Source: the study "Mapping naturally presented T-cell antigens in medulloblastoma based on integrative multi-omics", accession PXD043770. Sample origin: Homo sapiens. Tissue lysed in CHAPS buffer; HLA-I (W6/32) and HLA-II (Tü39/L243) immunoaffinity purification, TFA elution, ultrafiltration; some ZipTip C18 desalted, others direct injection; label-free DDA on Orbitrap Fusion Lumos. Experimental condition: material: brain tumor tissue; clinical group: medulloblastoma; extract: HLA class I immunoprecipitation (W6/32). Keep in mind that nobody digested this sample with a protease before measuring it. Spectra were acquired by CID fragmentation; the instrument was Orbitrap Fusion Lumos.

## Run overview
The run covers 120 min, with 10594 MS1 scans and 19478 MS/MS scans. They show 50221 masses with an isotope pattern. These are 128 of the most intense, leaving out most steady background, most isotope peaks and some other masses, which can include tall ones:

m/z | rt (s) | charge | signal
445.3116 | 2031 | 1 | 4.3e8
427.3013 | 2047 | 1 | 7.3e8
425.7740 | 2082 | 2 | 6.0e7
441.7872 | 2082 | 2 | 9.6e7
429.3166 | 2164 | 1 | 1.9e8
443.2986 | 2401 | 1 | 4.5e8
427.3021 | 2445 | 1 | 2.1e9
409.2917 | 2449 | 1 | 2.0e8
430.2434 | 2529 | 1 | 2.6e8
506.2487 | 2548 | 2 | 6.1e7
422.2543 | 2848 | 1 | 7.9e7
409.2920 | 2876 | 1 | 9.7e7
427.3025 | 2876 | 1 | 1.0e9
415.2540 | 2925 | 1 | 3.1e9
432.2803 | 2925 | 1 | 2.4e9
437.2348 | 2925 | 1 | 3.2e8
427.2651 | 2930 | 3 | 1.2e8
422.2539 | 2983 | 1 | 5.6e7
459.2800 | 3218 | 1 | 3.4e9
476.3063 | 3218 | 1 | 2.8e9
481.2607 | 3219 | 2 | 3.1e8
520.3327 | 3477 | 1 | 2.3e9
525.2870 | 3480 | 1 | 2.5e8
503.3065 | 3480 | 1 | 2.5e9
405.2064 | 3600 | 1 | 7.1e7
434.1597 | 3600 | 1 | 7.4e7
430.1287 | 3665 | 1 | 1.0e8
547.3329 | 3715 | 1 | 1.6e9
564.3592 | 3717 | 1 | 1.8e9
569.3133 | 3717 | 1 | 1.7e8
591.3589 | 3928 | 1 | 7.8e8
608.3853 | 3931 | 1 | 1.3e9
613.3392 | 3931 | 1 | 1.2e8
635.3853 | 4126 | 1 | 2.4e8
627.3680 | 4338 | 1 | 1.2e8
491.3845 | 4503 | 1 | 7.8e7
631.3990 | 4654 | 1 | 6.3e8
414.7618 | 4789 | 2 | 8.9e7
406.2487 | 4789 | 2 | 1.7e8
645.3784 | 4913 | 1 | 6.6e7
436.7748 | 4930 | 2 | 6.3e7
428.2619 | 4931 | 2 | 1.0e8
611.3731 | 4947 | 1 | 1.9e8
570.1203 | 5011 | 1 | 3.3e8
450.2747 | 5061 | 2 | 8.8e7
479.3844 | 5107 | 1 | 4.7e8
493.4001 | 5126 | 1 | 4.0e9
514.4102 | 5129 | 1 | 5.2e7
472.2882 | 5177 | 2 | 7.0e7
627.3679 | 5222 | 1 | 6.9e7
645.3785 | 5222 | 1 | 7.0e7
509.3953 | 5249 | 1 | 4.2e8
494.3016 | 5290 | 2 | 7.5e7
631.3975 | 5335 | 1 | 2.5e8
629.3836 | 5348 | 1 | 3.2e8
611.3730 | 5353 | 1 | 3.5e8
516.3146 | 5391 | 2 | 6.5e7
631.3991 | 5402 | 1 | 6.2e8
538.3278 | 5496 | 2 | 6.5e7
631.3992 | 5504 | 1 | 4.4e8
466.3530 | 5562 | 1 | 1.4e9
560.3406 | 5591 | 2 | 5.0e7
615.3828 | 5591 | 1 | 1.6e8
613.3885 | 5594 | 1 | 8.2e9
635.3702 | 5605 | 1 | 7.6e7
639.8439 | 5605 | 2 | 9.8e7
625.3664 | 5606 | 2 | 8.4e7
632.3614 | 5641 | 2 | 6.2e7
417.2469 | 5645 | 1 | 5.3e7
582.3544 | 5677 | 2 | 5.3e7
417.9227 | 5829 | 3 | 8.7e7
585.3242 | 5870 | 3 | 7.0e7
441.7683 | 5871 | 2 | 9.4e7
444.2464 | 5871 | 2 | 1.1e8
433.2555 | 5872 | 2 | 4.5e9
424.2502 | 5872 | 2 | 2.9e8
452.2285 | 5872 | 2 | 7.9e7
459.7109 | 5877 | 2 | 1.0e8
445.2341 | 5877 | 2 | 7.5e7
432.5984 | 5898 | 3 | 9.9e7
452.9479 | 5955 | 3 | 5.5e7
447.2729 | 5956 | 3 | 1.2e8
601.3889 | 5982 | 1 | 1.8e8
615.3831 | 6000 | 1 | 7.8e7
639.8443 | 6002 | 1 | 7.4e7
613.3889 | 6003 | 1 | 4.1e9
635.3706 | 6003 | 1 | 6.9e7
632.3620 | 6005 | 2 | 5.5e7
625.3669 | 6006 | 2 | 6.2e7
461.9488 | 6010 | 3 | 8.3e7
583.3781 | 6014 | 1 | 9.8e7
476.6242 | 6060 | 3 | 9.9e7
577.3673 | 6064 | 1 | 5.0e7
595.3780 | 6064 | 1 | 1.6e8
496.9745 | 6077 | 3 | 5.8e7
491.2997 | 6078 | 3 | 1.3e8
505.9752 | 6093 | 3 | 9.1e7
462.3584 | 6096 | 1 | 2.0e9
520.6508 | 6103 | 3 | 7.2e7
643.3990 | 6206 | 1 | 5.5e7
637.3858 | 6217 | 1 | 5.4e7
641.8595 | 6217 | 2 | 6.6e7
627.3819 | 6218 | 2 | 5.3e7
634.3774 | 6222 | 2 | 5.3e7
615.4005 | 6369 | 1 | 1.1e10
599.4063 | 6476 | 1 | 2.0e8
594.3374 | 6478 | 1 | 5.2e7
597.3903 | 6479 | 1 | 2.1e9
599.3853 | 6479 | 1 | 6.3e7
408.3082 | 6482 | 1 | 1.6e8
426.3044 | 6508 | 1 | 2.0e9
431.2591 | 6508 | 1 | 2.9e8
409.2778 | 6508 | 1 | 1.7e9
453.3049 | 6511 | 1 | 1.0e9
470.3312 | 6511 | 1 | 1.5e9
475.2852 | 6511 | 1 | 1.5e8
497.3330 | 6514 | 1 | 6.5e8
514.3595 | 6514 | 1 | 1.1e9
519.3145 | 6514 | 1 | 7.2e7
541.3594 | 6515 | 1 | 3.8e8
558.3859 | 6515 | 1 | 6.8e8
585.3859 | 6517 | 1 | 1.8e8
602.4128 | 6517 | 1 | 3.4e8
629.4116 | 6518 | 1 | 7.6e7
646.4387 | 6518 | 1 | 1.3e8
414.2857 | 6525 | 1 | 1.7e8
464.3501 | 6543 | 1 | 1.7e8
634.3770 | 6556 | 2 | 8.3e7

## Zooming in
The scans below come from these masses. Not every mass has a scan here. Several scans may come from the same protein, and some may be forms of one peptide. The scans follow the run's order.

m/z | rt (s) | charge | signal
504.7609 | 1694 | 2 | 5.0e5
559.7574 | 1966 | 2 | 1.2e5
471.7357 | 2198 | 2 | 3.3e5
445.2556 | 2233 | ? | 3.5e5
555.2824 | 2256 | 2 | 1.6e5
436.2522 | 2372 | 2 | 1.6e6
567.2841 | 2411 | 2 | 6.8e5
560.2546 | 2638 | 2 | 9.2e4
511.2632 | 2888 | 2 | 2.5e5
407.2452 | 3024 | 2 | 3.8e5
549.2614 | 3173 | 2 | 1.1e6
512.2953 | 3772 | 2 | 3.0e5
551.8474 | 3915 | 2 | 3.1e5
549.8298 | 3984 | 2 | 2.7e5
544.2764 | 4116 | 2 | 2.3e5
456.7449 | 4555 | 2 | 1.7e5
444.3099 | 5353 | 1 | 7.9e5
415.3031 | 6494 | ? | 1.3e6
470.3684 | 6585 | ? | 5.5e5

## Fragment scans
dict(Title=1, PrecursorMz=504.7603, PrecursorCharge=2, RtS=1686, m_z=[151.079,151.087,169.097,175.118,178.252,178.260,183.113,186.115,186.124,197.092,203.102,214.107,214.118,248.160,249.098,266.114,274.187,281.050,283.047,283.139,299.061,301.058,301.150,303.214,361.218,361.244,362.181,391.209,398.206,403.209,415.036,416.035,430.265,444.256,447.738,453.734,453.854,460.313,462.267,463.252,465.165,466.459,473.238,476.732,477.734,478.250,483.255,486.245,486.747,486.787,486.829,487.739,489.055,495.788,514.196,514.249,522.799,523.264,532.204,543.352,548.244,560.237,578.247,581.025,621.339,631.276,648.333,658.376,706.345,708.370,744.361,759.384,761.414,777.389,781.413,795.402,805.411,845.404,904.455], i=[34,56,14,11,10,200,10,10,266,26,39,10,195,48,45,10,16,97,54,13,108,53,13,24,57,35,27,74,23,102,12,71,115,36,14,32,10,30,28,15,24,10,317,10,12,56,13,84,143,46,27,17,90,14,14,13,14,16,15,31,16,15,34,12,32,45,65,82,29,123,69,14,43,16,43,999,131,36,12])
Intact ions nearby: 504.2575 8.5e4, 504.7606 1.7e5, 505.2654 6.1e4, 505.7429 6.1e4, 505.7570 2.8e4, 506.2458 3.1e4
Peptide call: NVSSIM(+15.99)SVR
Chance of being right: 99%
Also possible: -
Protein: Carbonyl reductase [NADPH] 1 (CBR1, P16152)
Fragment ions: y1 (175.12) | a2 (186.12) | b2-NH3 (197.09) | b2 (214.12) | y2 (274.19) | b3-H2O (283.14) | b3 (301.15) | y3 (361.22) | y7++ (398.21) | y4-CH4SO (444.26) | y8++ (447.74) | b5-H2O (483.26) | y5 (621.34) | b6-NH3 (631.28) | y6 (708.37) | y7-H2O (777.39) | y7 (795.40)

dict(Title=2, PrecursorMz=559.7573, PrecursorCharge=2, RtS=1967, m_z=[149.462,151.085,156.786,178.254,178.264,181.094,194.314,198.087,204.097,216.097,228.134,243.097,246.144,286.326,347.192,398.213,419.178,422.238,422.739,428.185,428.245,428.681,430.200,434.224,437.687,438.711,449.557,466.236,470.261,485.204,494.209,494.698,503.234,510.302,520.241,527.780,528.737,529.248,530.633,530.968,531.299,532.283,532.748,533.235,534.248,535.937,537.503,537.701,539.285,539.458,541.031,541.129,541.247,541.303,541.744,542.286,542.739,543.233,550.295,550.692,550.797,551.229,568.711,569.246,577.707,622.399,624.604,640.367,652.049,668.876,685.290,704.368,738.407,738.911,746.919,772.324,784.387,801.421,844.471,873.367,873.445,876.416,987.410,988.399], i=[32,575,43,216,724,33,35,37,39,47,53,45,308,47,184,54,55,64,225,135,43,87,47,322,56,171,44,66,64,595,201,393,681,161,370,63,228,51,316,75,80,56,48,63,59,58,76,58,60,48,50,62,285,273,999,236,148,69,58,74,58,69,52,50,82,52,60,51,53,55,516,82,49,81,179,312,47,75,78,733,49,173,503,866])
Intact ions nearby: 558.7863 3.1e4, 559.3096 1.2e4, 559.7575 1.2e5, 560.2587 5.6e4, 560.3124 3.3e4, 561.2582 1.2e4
Peptide call: (+42.01)-AEGDNRSTNL
Chance of being right: 98%
Also possible: -
Protein: ADP-ribosylation factor-like protein 6-interacting protein 1 (ARL6IP1, Q15041)
Fragment ions: y2-H2O (228.13) | b2 (243.10) | y2 (246.14) | y3 (347.19) | b8-H2O++ (428.19) | y8-NH3++ (430.20) | y4 (434.22) | y8++ (438.71) | b9-H2O++ (485.20) | b9++ (494.21) | y9++ (503.23) | b6 (685.29) | y6 (704.37) | b7 (772.32) | b8 (873.37) | y8 (876.42) | b9 (987.41)

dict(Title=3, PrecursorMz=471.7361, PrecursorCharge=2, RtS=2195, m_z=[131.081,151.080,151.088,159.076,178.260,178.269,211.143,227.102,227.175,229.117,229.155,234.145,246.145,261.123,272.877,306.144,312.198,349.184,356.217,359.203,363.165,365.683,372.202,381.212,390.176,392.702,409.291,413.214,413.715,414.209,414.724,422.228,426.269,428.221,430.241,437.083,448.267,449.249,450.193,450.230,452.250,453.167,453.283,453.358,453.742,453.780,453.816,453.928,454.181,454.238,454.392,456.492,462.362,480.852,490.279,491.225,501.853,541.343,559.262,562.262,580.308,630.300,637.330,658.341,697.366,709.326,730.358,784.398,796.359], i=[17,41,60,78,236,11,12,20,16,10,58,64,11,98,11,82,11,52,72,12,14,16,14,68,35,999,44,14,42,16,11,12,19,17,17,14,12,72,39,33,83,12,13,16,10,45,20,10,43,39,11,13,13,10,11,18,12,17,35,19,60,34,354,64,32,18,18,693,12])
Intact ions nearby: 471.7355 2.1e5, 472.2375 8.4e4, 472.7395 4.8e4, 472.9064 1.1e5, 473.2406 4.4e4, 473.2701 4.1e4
Peptide call: SAFGQAFSK
Chance of being right: 99%
Also possible: -
Protein: TELO2-interacting protein 2 (TTI2, Q6NXR4)
Fragment ions: a2 (131.08) | b2 (159.08) | y2 (234.15) | b3 (306.14) | b4 (363.17) | y3 (381.21) | y7++ (392.70) | y8++ (428.22) | y4 (452.25) | b5 (491.23) | b6 (562.26) | y5 (580.31) | y6 (637.33) | b7 (709.33) | y7 (784.40) | b8 (796.36)

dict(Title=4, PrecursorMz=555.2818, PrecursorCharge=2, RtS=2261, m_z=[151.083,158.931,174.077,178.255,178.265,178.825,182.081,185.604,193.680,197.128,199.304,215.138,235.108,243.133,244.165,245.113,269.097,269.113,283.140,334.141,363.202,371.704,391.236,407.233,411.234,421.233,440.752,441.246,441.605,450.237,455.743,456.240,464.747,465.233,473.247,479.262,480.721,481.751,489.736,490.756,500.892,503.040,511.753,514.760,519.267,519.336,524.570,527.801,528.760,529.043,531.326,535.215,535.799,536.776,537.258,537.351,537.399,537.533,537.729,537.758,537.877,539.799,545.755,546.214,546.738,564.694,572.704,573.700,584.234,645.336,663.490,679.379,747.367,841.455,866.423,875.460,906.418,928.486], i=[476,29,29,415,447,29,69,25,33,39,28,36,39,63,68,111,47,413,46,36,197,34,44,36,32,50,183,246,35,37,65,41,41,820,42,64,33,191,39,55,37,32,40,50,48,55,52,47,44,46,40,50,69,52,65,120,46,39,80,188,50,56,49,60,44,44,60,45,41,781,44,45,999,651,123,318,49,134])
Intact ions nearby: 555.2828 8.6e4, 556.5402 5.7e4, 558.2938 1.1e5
Peptide call: FSKPGQPVSY
Chance of being right: 90%
Also possible: -
Protein: Nucleosome assembly protein 1-like 3 (NAP1L3, Q99457)
Fragment ions: y1 (182.08) | int. PV (197.13) | b2 (235.11) | y2 (269.11) | int. PGQ (283.14) | b3 (363.20) | int. KPGQ (411.23) | b8++ (421.23) | b9-H2O++ (455.74) | b9++ (464.75) | y4 (465.23) | int. PGQPV (479.26) | y9++ (481.75) | b6 (645.34) | y7 (747.37) | b8 (841.46) | y8 (875.46) | b9 (928.49)

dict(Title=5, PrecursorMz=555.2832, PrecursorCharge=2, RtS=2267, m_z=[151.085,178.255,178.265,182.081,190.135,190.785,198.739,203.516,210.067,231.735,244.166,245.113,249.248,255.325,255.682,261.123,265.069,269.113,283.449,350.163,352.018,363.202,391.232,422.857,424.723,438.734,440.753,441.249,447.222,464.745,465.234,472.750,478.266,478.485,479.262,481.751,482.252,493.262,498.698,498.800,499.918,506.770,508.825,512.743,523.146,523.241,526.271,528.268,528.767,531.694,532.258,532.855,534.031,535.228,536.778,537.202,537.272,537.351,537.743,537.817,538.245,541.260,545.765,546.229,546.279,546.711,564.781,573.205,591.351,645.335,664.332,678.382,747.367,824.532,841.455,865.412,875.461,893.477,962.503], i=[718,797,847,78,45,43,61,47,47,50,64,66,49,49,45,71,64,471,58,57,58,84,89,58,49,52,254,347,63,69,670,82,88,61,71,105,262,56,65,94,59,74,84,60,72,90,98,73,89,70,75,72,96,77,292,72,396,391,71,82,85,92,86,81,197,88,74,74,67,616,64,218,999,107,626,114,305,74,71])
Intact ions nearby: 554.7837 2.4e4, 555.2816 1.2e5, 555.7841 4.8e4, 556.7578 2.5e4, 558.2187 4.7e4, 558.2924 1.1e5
The same precursor as scan 4 and at about the same time. Recurring here: that scan's b8, b9++, y1, y2, y4, y7, y8 and y9++.
Peptide call: FSKPGQPVSY
Chance of being right: 99%
Also possible: -
Protein: Nucleosome assembly protein 1-like 3 (NAP1L3, Q99457)
Fragment ions: y1 (182.08) | y2 (269.11) | b3 (363.20) | y4-H2O (447.22) | b9++ (464.75) | y4 (465.23) | y9-H2O++ (472.75) | int. PGQPV (479.26) | y9++ (481.75) | precursor-H2O++ (546.28) | b6 (645.34) | y7 (747.37) | b8 (841.46) | y8 (875.46)

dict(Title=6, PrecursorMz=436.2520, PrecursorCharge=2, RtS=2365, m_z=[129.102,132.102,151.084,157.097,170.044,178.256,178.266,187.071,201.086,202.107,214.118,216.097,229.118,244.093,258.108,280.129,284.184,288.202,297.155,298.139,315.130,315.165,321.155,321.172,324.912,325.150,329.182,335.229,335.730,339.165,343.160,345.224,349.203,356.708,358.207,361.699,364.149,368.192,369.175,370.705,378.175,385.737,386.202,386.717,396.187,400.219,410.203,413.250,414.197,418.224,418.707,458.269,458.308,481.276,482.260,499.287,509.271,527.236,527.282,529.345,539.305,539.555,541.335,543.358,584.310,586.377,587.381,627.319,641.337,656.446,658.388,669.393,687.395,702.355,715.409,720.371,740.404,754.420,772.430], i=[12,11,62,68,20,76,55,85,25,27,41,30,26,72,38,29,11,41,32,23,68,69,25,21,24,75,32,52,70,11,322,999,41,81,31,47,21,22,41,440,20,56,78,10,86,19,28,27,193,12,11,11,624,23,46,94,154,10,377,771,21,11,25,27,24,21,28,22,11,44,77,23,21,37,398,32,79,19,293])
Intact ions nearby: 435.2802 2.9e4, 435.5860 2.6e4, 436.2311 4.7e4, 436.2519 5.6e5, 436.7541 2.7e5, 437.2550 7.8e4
Peptide call: VGGEALGRL
Chance of being right: 99%
Also possible: -
Protein: Hemoglobin subunit beta (HBB, P68871) (or a close relative)
Fragment ions: a2 (129.10) | y1 (132.10) | b2 (157.10) | int. GE (187.07) | int. EA (201.09) | b3 (214.12) | int. GGE (244.09) | int. GEA (258.11) | y2 (288.20) | int. GGEA (315.13) | a4 (315.17) | b4-H2O (325.15) | b4 (343.16) | y3 (345.22) | y7-H2O++ (349.20) | y7++ (358.21) | b8-H2O++ (361.70) | b8++ (370.71) | a5 (386.20) | y8++ (386.72) | b5-H2O (396.19) | b5 (414.20) | y4 (458.31) | a6 (499.29) | b6-H2O (509.27) | b6 (527.28) | y5 (529.35) | y6 (658.39) | y7 (715.41) | b8 (740.40) | y8-H2O (754.42) | y8 (772.43)

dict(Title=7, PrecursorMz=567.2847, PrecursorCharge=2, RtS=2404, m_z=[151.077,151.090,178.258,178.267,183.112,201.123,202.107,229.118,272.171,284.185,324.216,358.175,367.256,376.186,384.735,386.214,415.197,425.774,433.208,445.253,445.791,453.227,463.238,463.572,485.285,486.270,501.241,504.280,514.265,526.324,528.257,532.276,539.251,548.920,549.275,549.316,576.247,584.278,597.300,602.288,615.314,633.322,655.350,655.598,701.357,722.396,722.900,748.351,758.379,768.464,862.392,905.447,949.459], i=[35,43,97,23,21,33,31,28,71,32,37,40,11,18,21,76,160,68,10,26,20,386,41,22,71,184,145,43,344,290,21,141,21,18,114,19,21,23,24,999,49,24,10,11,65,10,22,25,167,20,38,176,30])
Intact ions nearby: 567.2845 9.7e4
Peptide call: EVFGVTDNPR
Chance of being right: 99%
Also possible: -
Protein: Modulator of apoptosis 1 (MOAP1, Q96BY2)
Fragment ions: a2 (201.12) | b2 (229.12) | y2 (272.17) | b3-H2O (358.18) | b3 (376.19) | y3 (386.21) | b4-H2O (415.20) | b4 (433.21) | y8++ (453.23) | y4 (501.24) | a5 (504.28) | b5-H2O (514.27) | b5 (532.28) | y5-H2O (584.28) | y5 (602.29) | b6-H2O (615.31) | b6 (633.32) | y6 (701.36) | b7 (748.35) | y7 (758.38) | b8 (862.39) | y8 (905.45)

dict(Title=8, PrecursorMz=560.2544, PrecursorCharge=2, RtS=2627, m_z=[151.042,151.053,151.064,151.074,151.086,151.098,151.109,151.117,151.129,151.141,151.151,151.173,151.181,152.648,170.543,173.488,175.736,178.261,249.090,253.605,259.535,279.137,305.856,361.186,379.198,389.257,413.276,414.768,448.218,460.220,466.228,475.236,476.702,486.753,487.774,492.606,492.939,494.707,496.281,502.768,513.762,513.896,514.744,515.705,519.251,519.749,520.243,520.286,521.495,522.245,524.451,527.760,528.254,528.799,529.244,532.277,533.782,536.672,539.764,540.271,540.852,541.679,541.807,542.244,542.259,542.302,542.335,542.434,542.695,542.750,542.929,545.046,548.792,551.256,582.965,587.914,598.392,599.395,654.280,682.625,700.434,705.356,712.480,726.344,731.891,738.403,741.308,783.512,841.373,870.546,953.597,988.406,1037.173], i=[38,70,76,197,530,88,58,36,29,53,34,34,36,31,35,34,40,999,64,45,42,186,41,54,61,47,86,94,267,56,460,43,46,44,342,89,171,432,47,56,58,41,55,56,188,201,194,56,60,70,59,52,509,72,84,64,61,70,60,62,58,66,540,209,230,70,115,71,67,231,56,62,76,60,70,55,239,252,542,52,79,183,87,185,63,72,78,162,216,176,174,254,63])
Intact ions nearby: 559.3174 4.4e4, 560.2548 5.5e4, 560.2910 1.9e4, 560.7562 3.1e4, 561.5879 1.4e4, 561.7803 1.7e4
Peptide call: KSYSPYDM(+15.99)L
Chance of being right: 99%
Also possible: -
Protein: Annexin A2 (ANXA2, P07355) (or a close relative)
Fragment ions: y2 (279.14) | b3-H2O (361.19) | b3 (379.20) | b4-H2O (448.22) | b4 (466.23) | b8++ (494.71) | precursor-CH4SO++ (528.25) | y5 (654.28) | b6 (726.34) | y6 (741.31) | b7 (841.37) | b8 (988.41)

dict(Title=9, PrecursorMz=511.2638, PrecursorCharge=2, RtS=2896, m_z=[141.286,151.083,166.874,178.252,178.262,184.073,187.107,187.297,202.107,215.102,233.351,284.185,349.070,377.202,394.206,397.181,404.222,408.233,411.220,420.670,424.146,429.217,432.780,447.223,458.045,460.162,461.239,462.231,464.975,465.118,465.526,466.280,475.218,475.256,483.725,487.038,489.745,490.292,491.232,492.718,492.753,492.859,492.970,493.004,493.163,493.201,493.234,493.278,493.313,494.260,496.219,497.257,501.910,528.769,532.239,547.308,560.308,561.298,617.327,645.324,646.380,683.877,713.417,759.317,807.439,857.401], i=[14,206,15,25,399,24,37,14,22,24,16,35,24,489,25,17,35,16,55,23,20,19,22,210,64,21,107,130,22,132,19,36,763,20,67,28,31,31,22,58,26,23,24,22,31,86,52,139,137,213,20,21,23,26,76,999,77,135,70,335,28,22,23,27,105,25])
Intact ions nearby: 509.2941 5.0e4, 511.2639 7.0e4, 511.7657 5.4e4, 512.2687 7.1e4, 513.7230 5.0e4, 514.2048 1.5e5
Peptide call: (-17.03)-QTYVGITEK
Chance of being right: 95%
Also possible: -
Protein: U5 small nuclear ribonucleoprotein 200 kDa helicase (SNRNP200, O75643)
Fragment ions: y3 (377.20) | a4 (447.22) | b4 (475.22) | b5 (532.24) | y5 (547.31) | a6 (617.33) | b6 (645.32) | y6 (646.38) | b8-H2O (857.40)

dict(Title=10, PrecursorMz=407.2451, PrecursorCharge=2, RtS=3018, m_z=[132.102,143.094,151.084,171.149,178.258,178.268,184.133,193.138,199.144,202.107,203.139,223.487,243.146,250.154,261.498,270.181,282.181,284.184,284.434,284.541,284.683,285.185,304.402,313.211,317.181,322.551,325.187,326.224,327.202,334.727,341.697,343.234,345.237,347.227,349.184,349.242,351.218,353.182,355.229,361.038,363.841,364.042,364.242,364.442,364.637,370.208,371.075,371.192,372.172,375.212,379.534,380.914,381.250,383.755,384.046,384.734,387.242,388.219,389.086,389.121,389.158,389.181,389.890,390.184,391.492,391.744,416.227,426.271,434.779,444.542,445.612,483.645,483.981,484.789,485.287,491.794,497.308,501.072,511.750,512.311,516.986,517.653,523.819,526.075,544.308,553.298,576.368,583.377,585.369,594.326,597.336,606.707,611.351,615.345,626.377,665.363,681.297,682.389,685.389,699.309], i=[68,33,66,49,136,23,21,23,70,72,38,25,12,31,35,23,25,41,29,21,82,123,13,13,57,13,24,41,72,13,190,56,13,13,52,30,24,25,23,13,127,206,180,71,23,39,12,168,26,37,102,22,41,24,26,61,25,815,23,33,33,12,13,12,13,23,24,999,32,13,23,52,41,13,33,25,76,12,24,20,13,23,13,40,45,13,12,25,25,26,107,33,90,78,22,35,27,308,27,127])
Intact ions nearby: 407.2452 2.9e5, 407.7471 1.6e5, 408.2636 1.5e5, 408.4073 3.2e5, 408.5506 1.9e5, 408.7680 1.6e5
Peptide call: VVAGVANAL
Chance of being right: 99%
Also possible: -
Protein: Hemoglobin subunit beta (HBB, P68871) (or a close relative)
Fragment ions: y1 (132.10) | a2 (171.15) | b2 (199.14) | y2 (203.14) | b3 (270.18) | y3 (317.18) | b4 (327.20) | y4-H2O (370.21) | y4-NH3 (371.19) | y4 (388.22) | b5 (426.27) | b6 (497.31) | y6 (544.31) | b7-NH3 (594.33) | b7 (611.35) | y7 (615.35) | b8-NH3 (665.36) | b8 (682.39)

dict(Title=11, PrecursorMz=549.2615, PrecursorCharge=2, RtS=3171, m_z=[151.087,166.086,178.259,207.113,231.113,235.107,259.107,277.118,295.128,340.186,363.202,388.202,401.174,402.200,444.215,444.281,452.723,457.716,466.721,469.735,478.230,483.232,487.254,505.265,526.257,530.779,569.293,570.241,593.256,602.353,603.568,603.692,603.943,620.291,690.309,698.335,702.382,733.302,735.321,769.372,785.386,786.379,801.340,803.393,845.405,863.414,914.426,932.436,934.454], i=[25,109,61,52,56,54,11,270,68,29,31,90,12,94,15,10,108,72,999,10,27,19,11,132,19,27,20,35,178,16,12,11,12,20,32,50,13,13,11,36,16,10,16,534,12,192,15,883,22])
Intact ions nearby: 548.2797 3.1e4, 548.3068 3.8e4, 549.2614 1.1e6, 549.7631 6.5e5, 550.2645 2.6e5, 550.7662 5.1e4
Peptide call: YAKDDPLEF
Chance of being right: 99%
Also possible: -
Protein: Integrin alpha-V (ITGAV, P06756)
Fragment ions: y1 (166.09) | a2 (207.11) | b2 (235.11) | y2-H2O (277.12) | y2 (295.13) | int. PLE (340.19) | b3 (363.20) | b7++ (402.20) | b8-H2O++ (457.72) | b8++ (466.72) | b4 (478.23) | y4-H2O (487.25) | y4 (505.27) | b5 (593.26) | y5 (620.29) | b6 (690.31) | y6 (735.32) | b7-H2O (785.39) | b7 (803.39) | y7-H2O (845.41) | y7 (863.41) | b8-H2O (914.43) | b8 (932.44) | y8 (934.45)

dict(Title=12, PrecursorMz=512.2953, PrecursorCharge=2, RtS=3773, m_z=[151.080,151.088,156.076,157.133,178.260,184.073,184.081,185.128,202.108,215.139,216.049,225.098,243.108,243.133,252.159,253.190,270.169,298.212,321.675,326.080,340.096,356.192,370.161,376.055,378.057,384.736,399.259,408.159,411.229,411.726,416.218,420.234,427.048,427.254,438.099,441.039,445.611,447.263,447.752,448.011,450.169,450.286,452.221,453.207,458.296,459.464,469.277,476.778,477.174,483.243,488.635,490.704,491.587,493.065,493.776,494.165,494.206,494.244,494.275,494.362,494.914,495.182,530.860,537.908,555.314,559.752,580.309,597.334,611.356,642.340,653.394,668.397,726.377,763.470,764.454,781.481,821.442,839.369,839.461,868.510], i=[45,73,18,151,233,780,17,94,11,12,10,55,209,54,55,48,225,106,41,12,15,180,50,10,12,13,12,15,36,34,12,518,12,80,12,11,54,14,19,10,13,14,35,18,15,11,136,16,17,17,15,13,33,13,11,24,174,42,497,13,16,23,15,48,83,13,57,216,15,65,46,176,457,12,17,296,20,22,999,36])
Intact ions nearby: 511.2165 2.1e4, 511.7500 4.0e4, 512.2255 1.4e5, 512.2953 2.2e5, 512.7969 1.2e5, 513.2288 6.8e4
Peptide call: AILEQILSH
Chance of being right: 99%
Also possible: -
Protein: RUN domain-containing protein 3A (RUNDC3A, Q59EK9) (or a close relative)
Fragment ions: y1 (156.08) | a2 (157.13) | b2 (185.13) | int. LE-CO (215.14) | y2-H2O (225.10) | y2 (243.11) | int. LE (243.13) | b3 (298.21) | y3 (356.19) | a4 (399.26) | y7-H2O++ (411.23) | y7-NH3++ (411.73) | y7++ (420.23) | b4 (427.25) | y4 (469.28) | y8++ (476.78) | b5 (555.31) | y5-NH3 (580.31) | y5 (597.33) | b6 (668.40) | y6 (726.38) | b7-H2O (763.47) | b7-NH3 (764.45) | b7 (781.48) | y7 (839.46) | b8 (868.51)

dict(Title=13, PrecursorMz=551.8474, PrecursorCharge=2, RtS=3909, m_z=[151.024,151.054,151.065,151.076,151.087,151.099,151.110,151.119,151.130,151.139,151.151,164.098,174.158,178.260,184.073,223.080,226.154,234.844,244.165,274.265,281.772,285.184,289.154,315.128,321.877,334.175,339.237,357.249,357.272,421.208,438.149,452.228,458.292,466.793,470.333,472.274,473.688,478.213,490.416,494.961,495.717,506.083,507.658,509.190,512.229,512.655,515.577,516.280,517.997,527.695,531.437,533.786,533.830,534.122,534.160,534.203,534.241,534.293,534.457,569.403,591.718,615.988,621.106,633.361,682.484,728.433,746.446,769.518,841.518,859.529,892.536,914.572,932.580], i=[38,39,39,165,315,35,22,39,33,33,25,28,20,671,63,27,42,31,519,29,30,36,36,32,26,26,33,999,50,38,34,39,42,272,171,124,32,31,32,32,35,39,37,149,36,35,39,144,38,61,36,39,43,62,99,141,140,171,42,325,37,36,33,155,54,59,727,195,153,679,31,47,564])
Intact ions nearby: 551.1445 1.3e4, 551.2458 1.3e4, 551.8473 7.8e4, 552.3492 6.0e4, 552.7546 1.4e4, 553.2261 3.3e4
Peptide call: AVYSLVLIPK
Chance of being right: 99%
Also possible: -
Protein: Stearoyl-CoA desaturase 5 (SCD5, Q86SK9)
Fragment ions: y2-H2O (226.15) | y2 (244.17) | b3 (334.18) | y3-H2O (339.24) | y3 (357.25) | b4 (421.21) | y8++ (466.79) | y4 (470.33) | b5-H2O (516.28) | b5 (534.29) | y5 (569.40) | b6 (633.36) | y6 (682.48) | b7-H2O (728.43) | b7 (746.45) | y7 (769.52) | b8-H2O (841.52) | b8 (859.53) | y8-H2O (914.57) | y8 (932.58)

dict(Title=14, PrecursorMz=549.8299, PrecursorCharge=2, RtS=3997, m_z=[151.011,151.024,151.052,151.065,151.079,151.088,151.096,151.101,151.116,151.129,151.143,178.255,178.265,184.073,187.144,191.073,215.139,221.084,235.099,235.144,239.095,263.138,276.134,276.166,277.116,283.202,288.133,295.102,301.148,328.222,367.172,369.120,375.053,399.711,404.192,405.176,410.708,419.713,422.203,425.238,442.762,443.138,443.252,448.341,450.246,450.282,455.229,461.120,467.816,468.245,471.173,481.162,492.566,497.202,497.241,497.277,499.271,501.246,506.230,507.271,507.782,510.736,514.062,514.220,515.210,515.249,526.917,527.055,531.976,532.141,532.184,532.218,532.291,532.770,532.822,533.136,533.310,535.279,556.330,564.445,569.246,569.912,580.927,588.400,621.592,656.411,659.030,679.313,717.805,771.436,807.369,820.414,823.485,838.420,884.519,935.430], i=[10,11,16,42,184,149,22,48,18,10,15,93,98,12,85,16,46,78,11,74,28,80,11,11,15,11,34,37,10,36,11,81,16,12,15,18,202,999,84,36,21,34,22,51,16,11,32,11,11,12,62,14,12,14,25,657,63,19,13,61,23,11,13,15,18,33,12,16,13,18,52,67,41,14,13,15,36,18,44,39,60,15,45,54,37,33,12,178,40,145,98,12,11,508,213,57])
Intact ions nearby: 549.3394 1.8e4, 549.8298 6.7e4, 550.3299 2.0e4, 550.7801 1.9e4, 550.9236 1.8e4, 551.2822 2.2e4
Peptide call: TLIDLPGITR
Chance of being right: 70%
Also possible: TIIDLPGITR 20%
Protein: Interferon-induced GTP-binding protein Mx1 (MX1, P20591) (or a close relative)
Fragment ions for the leading candidate: a2 (187.14) | b2 (215.14) | y2 (276.17) | b3 (328.22) | b4-H2O (425.24) | y8++ (442.76) | b4 (443.25) | b5 (556.33) | y6 (656.41) | y7 (771.44) | b8 (823.49) | y8 (884.52)

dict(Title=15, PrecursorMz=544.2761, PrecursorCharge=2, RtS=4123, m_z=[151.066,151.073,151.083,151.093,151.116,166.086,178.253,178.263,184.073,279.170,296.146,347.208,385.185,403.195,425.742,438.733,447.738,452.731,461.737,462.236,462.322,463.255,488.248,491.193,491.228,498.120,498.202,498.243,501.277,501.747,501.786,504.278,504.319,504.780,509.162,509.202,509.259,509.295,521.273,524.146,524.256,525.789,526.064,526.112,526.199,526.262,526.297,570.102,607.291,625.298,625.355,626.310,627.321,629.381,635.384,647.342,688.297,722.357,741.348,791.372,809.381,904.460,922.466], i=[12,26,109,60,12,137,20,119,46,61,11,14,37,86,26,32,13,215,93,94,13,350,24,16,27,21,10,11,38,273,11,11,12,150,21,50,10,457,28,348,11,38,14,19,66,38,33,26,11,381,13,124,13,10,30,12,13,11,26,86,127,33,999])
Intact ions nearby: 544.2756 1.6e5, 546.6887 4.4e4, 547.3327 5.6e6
Peptide call: KAFDYPSLF
Chance of being right: 99%
Also possible: -
Protein: Zinc finger protein 627 (ZNF627, Q7L945)
Fragment ions: y1 (166.09) | y2 (279.17) | b3 (347.21) | b8-H2O++ (452.73) | b8++ (461.74) | b4 (462.24) | y4 (463.26) | b5-H2O (607.29) | b5 (625.30) | b6 (722.36) | y6 (741.35) | b7-H2O (791.37) | b7 (809.38) | b8-H2O (904.46) | b8 (922.47)

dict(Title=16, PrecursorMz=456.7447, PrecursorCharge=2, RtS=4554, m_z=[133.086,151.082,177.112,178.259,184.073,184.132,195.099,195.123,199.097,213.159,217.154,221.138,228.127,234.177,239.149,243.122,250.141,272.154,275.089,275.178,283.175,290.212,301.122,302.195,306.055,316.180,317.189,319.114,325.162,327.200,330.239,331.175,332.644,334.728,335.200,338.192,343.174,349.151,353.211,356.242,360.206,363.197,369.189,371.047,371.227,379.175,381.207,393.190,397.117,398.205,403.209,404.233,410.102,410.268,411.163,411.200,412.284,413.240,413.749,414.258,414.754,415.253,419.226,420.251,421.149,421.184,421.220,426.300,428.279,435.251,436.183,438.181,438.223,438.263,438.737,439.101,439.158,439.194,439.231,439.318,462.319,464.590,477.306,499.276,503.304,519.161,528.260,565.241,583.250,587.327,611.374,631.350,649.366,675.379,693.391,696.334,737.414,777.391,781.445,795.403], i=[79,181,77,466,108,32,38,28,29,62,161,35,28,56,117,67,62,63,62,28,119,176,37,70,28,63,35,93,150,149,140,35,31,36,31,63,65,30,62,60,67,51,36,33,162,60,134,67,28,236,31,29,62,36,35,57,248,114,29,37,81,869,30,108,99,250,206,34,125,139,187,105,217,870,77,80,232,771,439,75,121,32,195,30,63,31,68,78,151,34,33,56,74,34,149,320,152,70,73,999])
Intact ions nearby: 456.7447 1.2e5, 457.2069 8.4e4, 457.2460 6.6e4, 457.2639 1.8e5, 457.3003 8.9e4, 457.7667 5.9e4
Peptide call: GQYSFLVV
Chance of being right: 99%
Also possible: -
Protein: Nucleoporin NDC1 (NDC1, Q9BTX1)
Fragment ions: y2 (217.15) | y3 (330.24) | b3 (349.15) | b4 (436.18) | y4 (477.31) | b5-H2O (565.24) | b5 (583.25) | b6 (696.33) | b7-H2O (777.39) | b7 (795.40)

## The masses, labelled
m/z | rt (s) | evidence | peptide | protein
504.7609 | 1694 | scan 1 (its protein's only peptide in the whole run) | NVSSIM(+15.99)SVR | CBR1 (rests on one peptide)
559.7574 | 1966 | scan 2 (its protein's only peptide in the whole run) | (+42.01)-AEGDNRSTNL | ARL6IP1 (rests on one peptide)
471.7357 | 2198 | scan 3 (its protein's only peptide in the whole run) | SAFGQAFSK | TTI2 (rests on one peptide)
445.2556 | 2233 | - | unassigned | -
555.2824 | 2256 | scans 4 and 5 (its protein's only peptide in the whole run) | FSKPGQPVSY | NAP1L3 (rests on one peptide)
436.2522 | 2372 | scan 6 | VGGEALGRL | HBB (or a close relative)
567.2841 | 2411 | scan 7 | EVFGVTDNPR | MOAP1
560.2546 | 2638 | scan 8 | KSYSPYDM(+15.99)L | ANXA2 (or a close relative)
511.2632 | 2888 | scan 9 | (-17.03)-QTYVGITEK | SNRNP200
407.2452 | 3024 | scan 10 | VVAGVANAL | HBB (or a close relative)
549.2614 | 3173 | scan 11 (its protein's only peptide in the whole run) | YAKDDPLEF | ITGAV (rests on one peptide)
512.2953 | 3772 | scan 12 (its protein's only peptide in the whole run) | AILEQILSH | RUNDC3A (or a close relative) (rests on one peptide)
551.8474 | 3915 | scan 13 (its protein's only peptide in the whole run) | AVYSLVLIPK | SCD5 (rests on one peptide)
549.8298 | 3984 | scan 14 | TLIDLPGITR (I or L uncertain) | MX1 (or a close relative)
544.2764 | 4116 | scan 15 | KAFDYPSLF | ZNF627
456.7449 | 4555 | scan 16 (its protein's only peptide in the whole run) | GQYSFLVV | NDC1 (rests on one peptide)
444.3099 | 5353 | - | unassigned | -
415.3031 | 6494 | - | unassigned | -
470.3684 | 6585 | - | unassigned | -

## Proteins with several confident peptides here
- Scans 6 and 10: 2 peptides of Hemoglobin subunit beta (HBB, P68871). These scans cover residues 24-32 and 134-142 of its 147 residues. Each could also come from a close relative.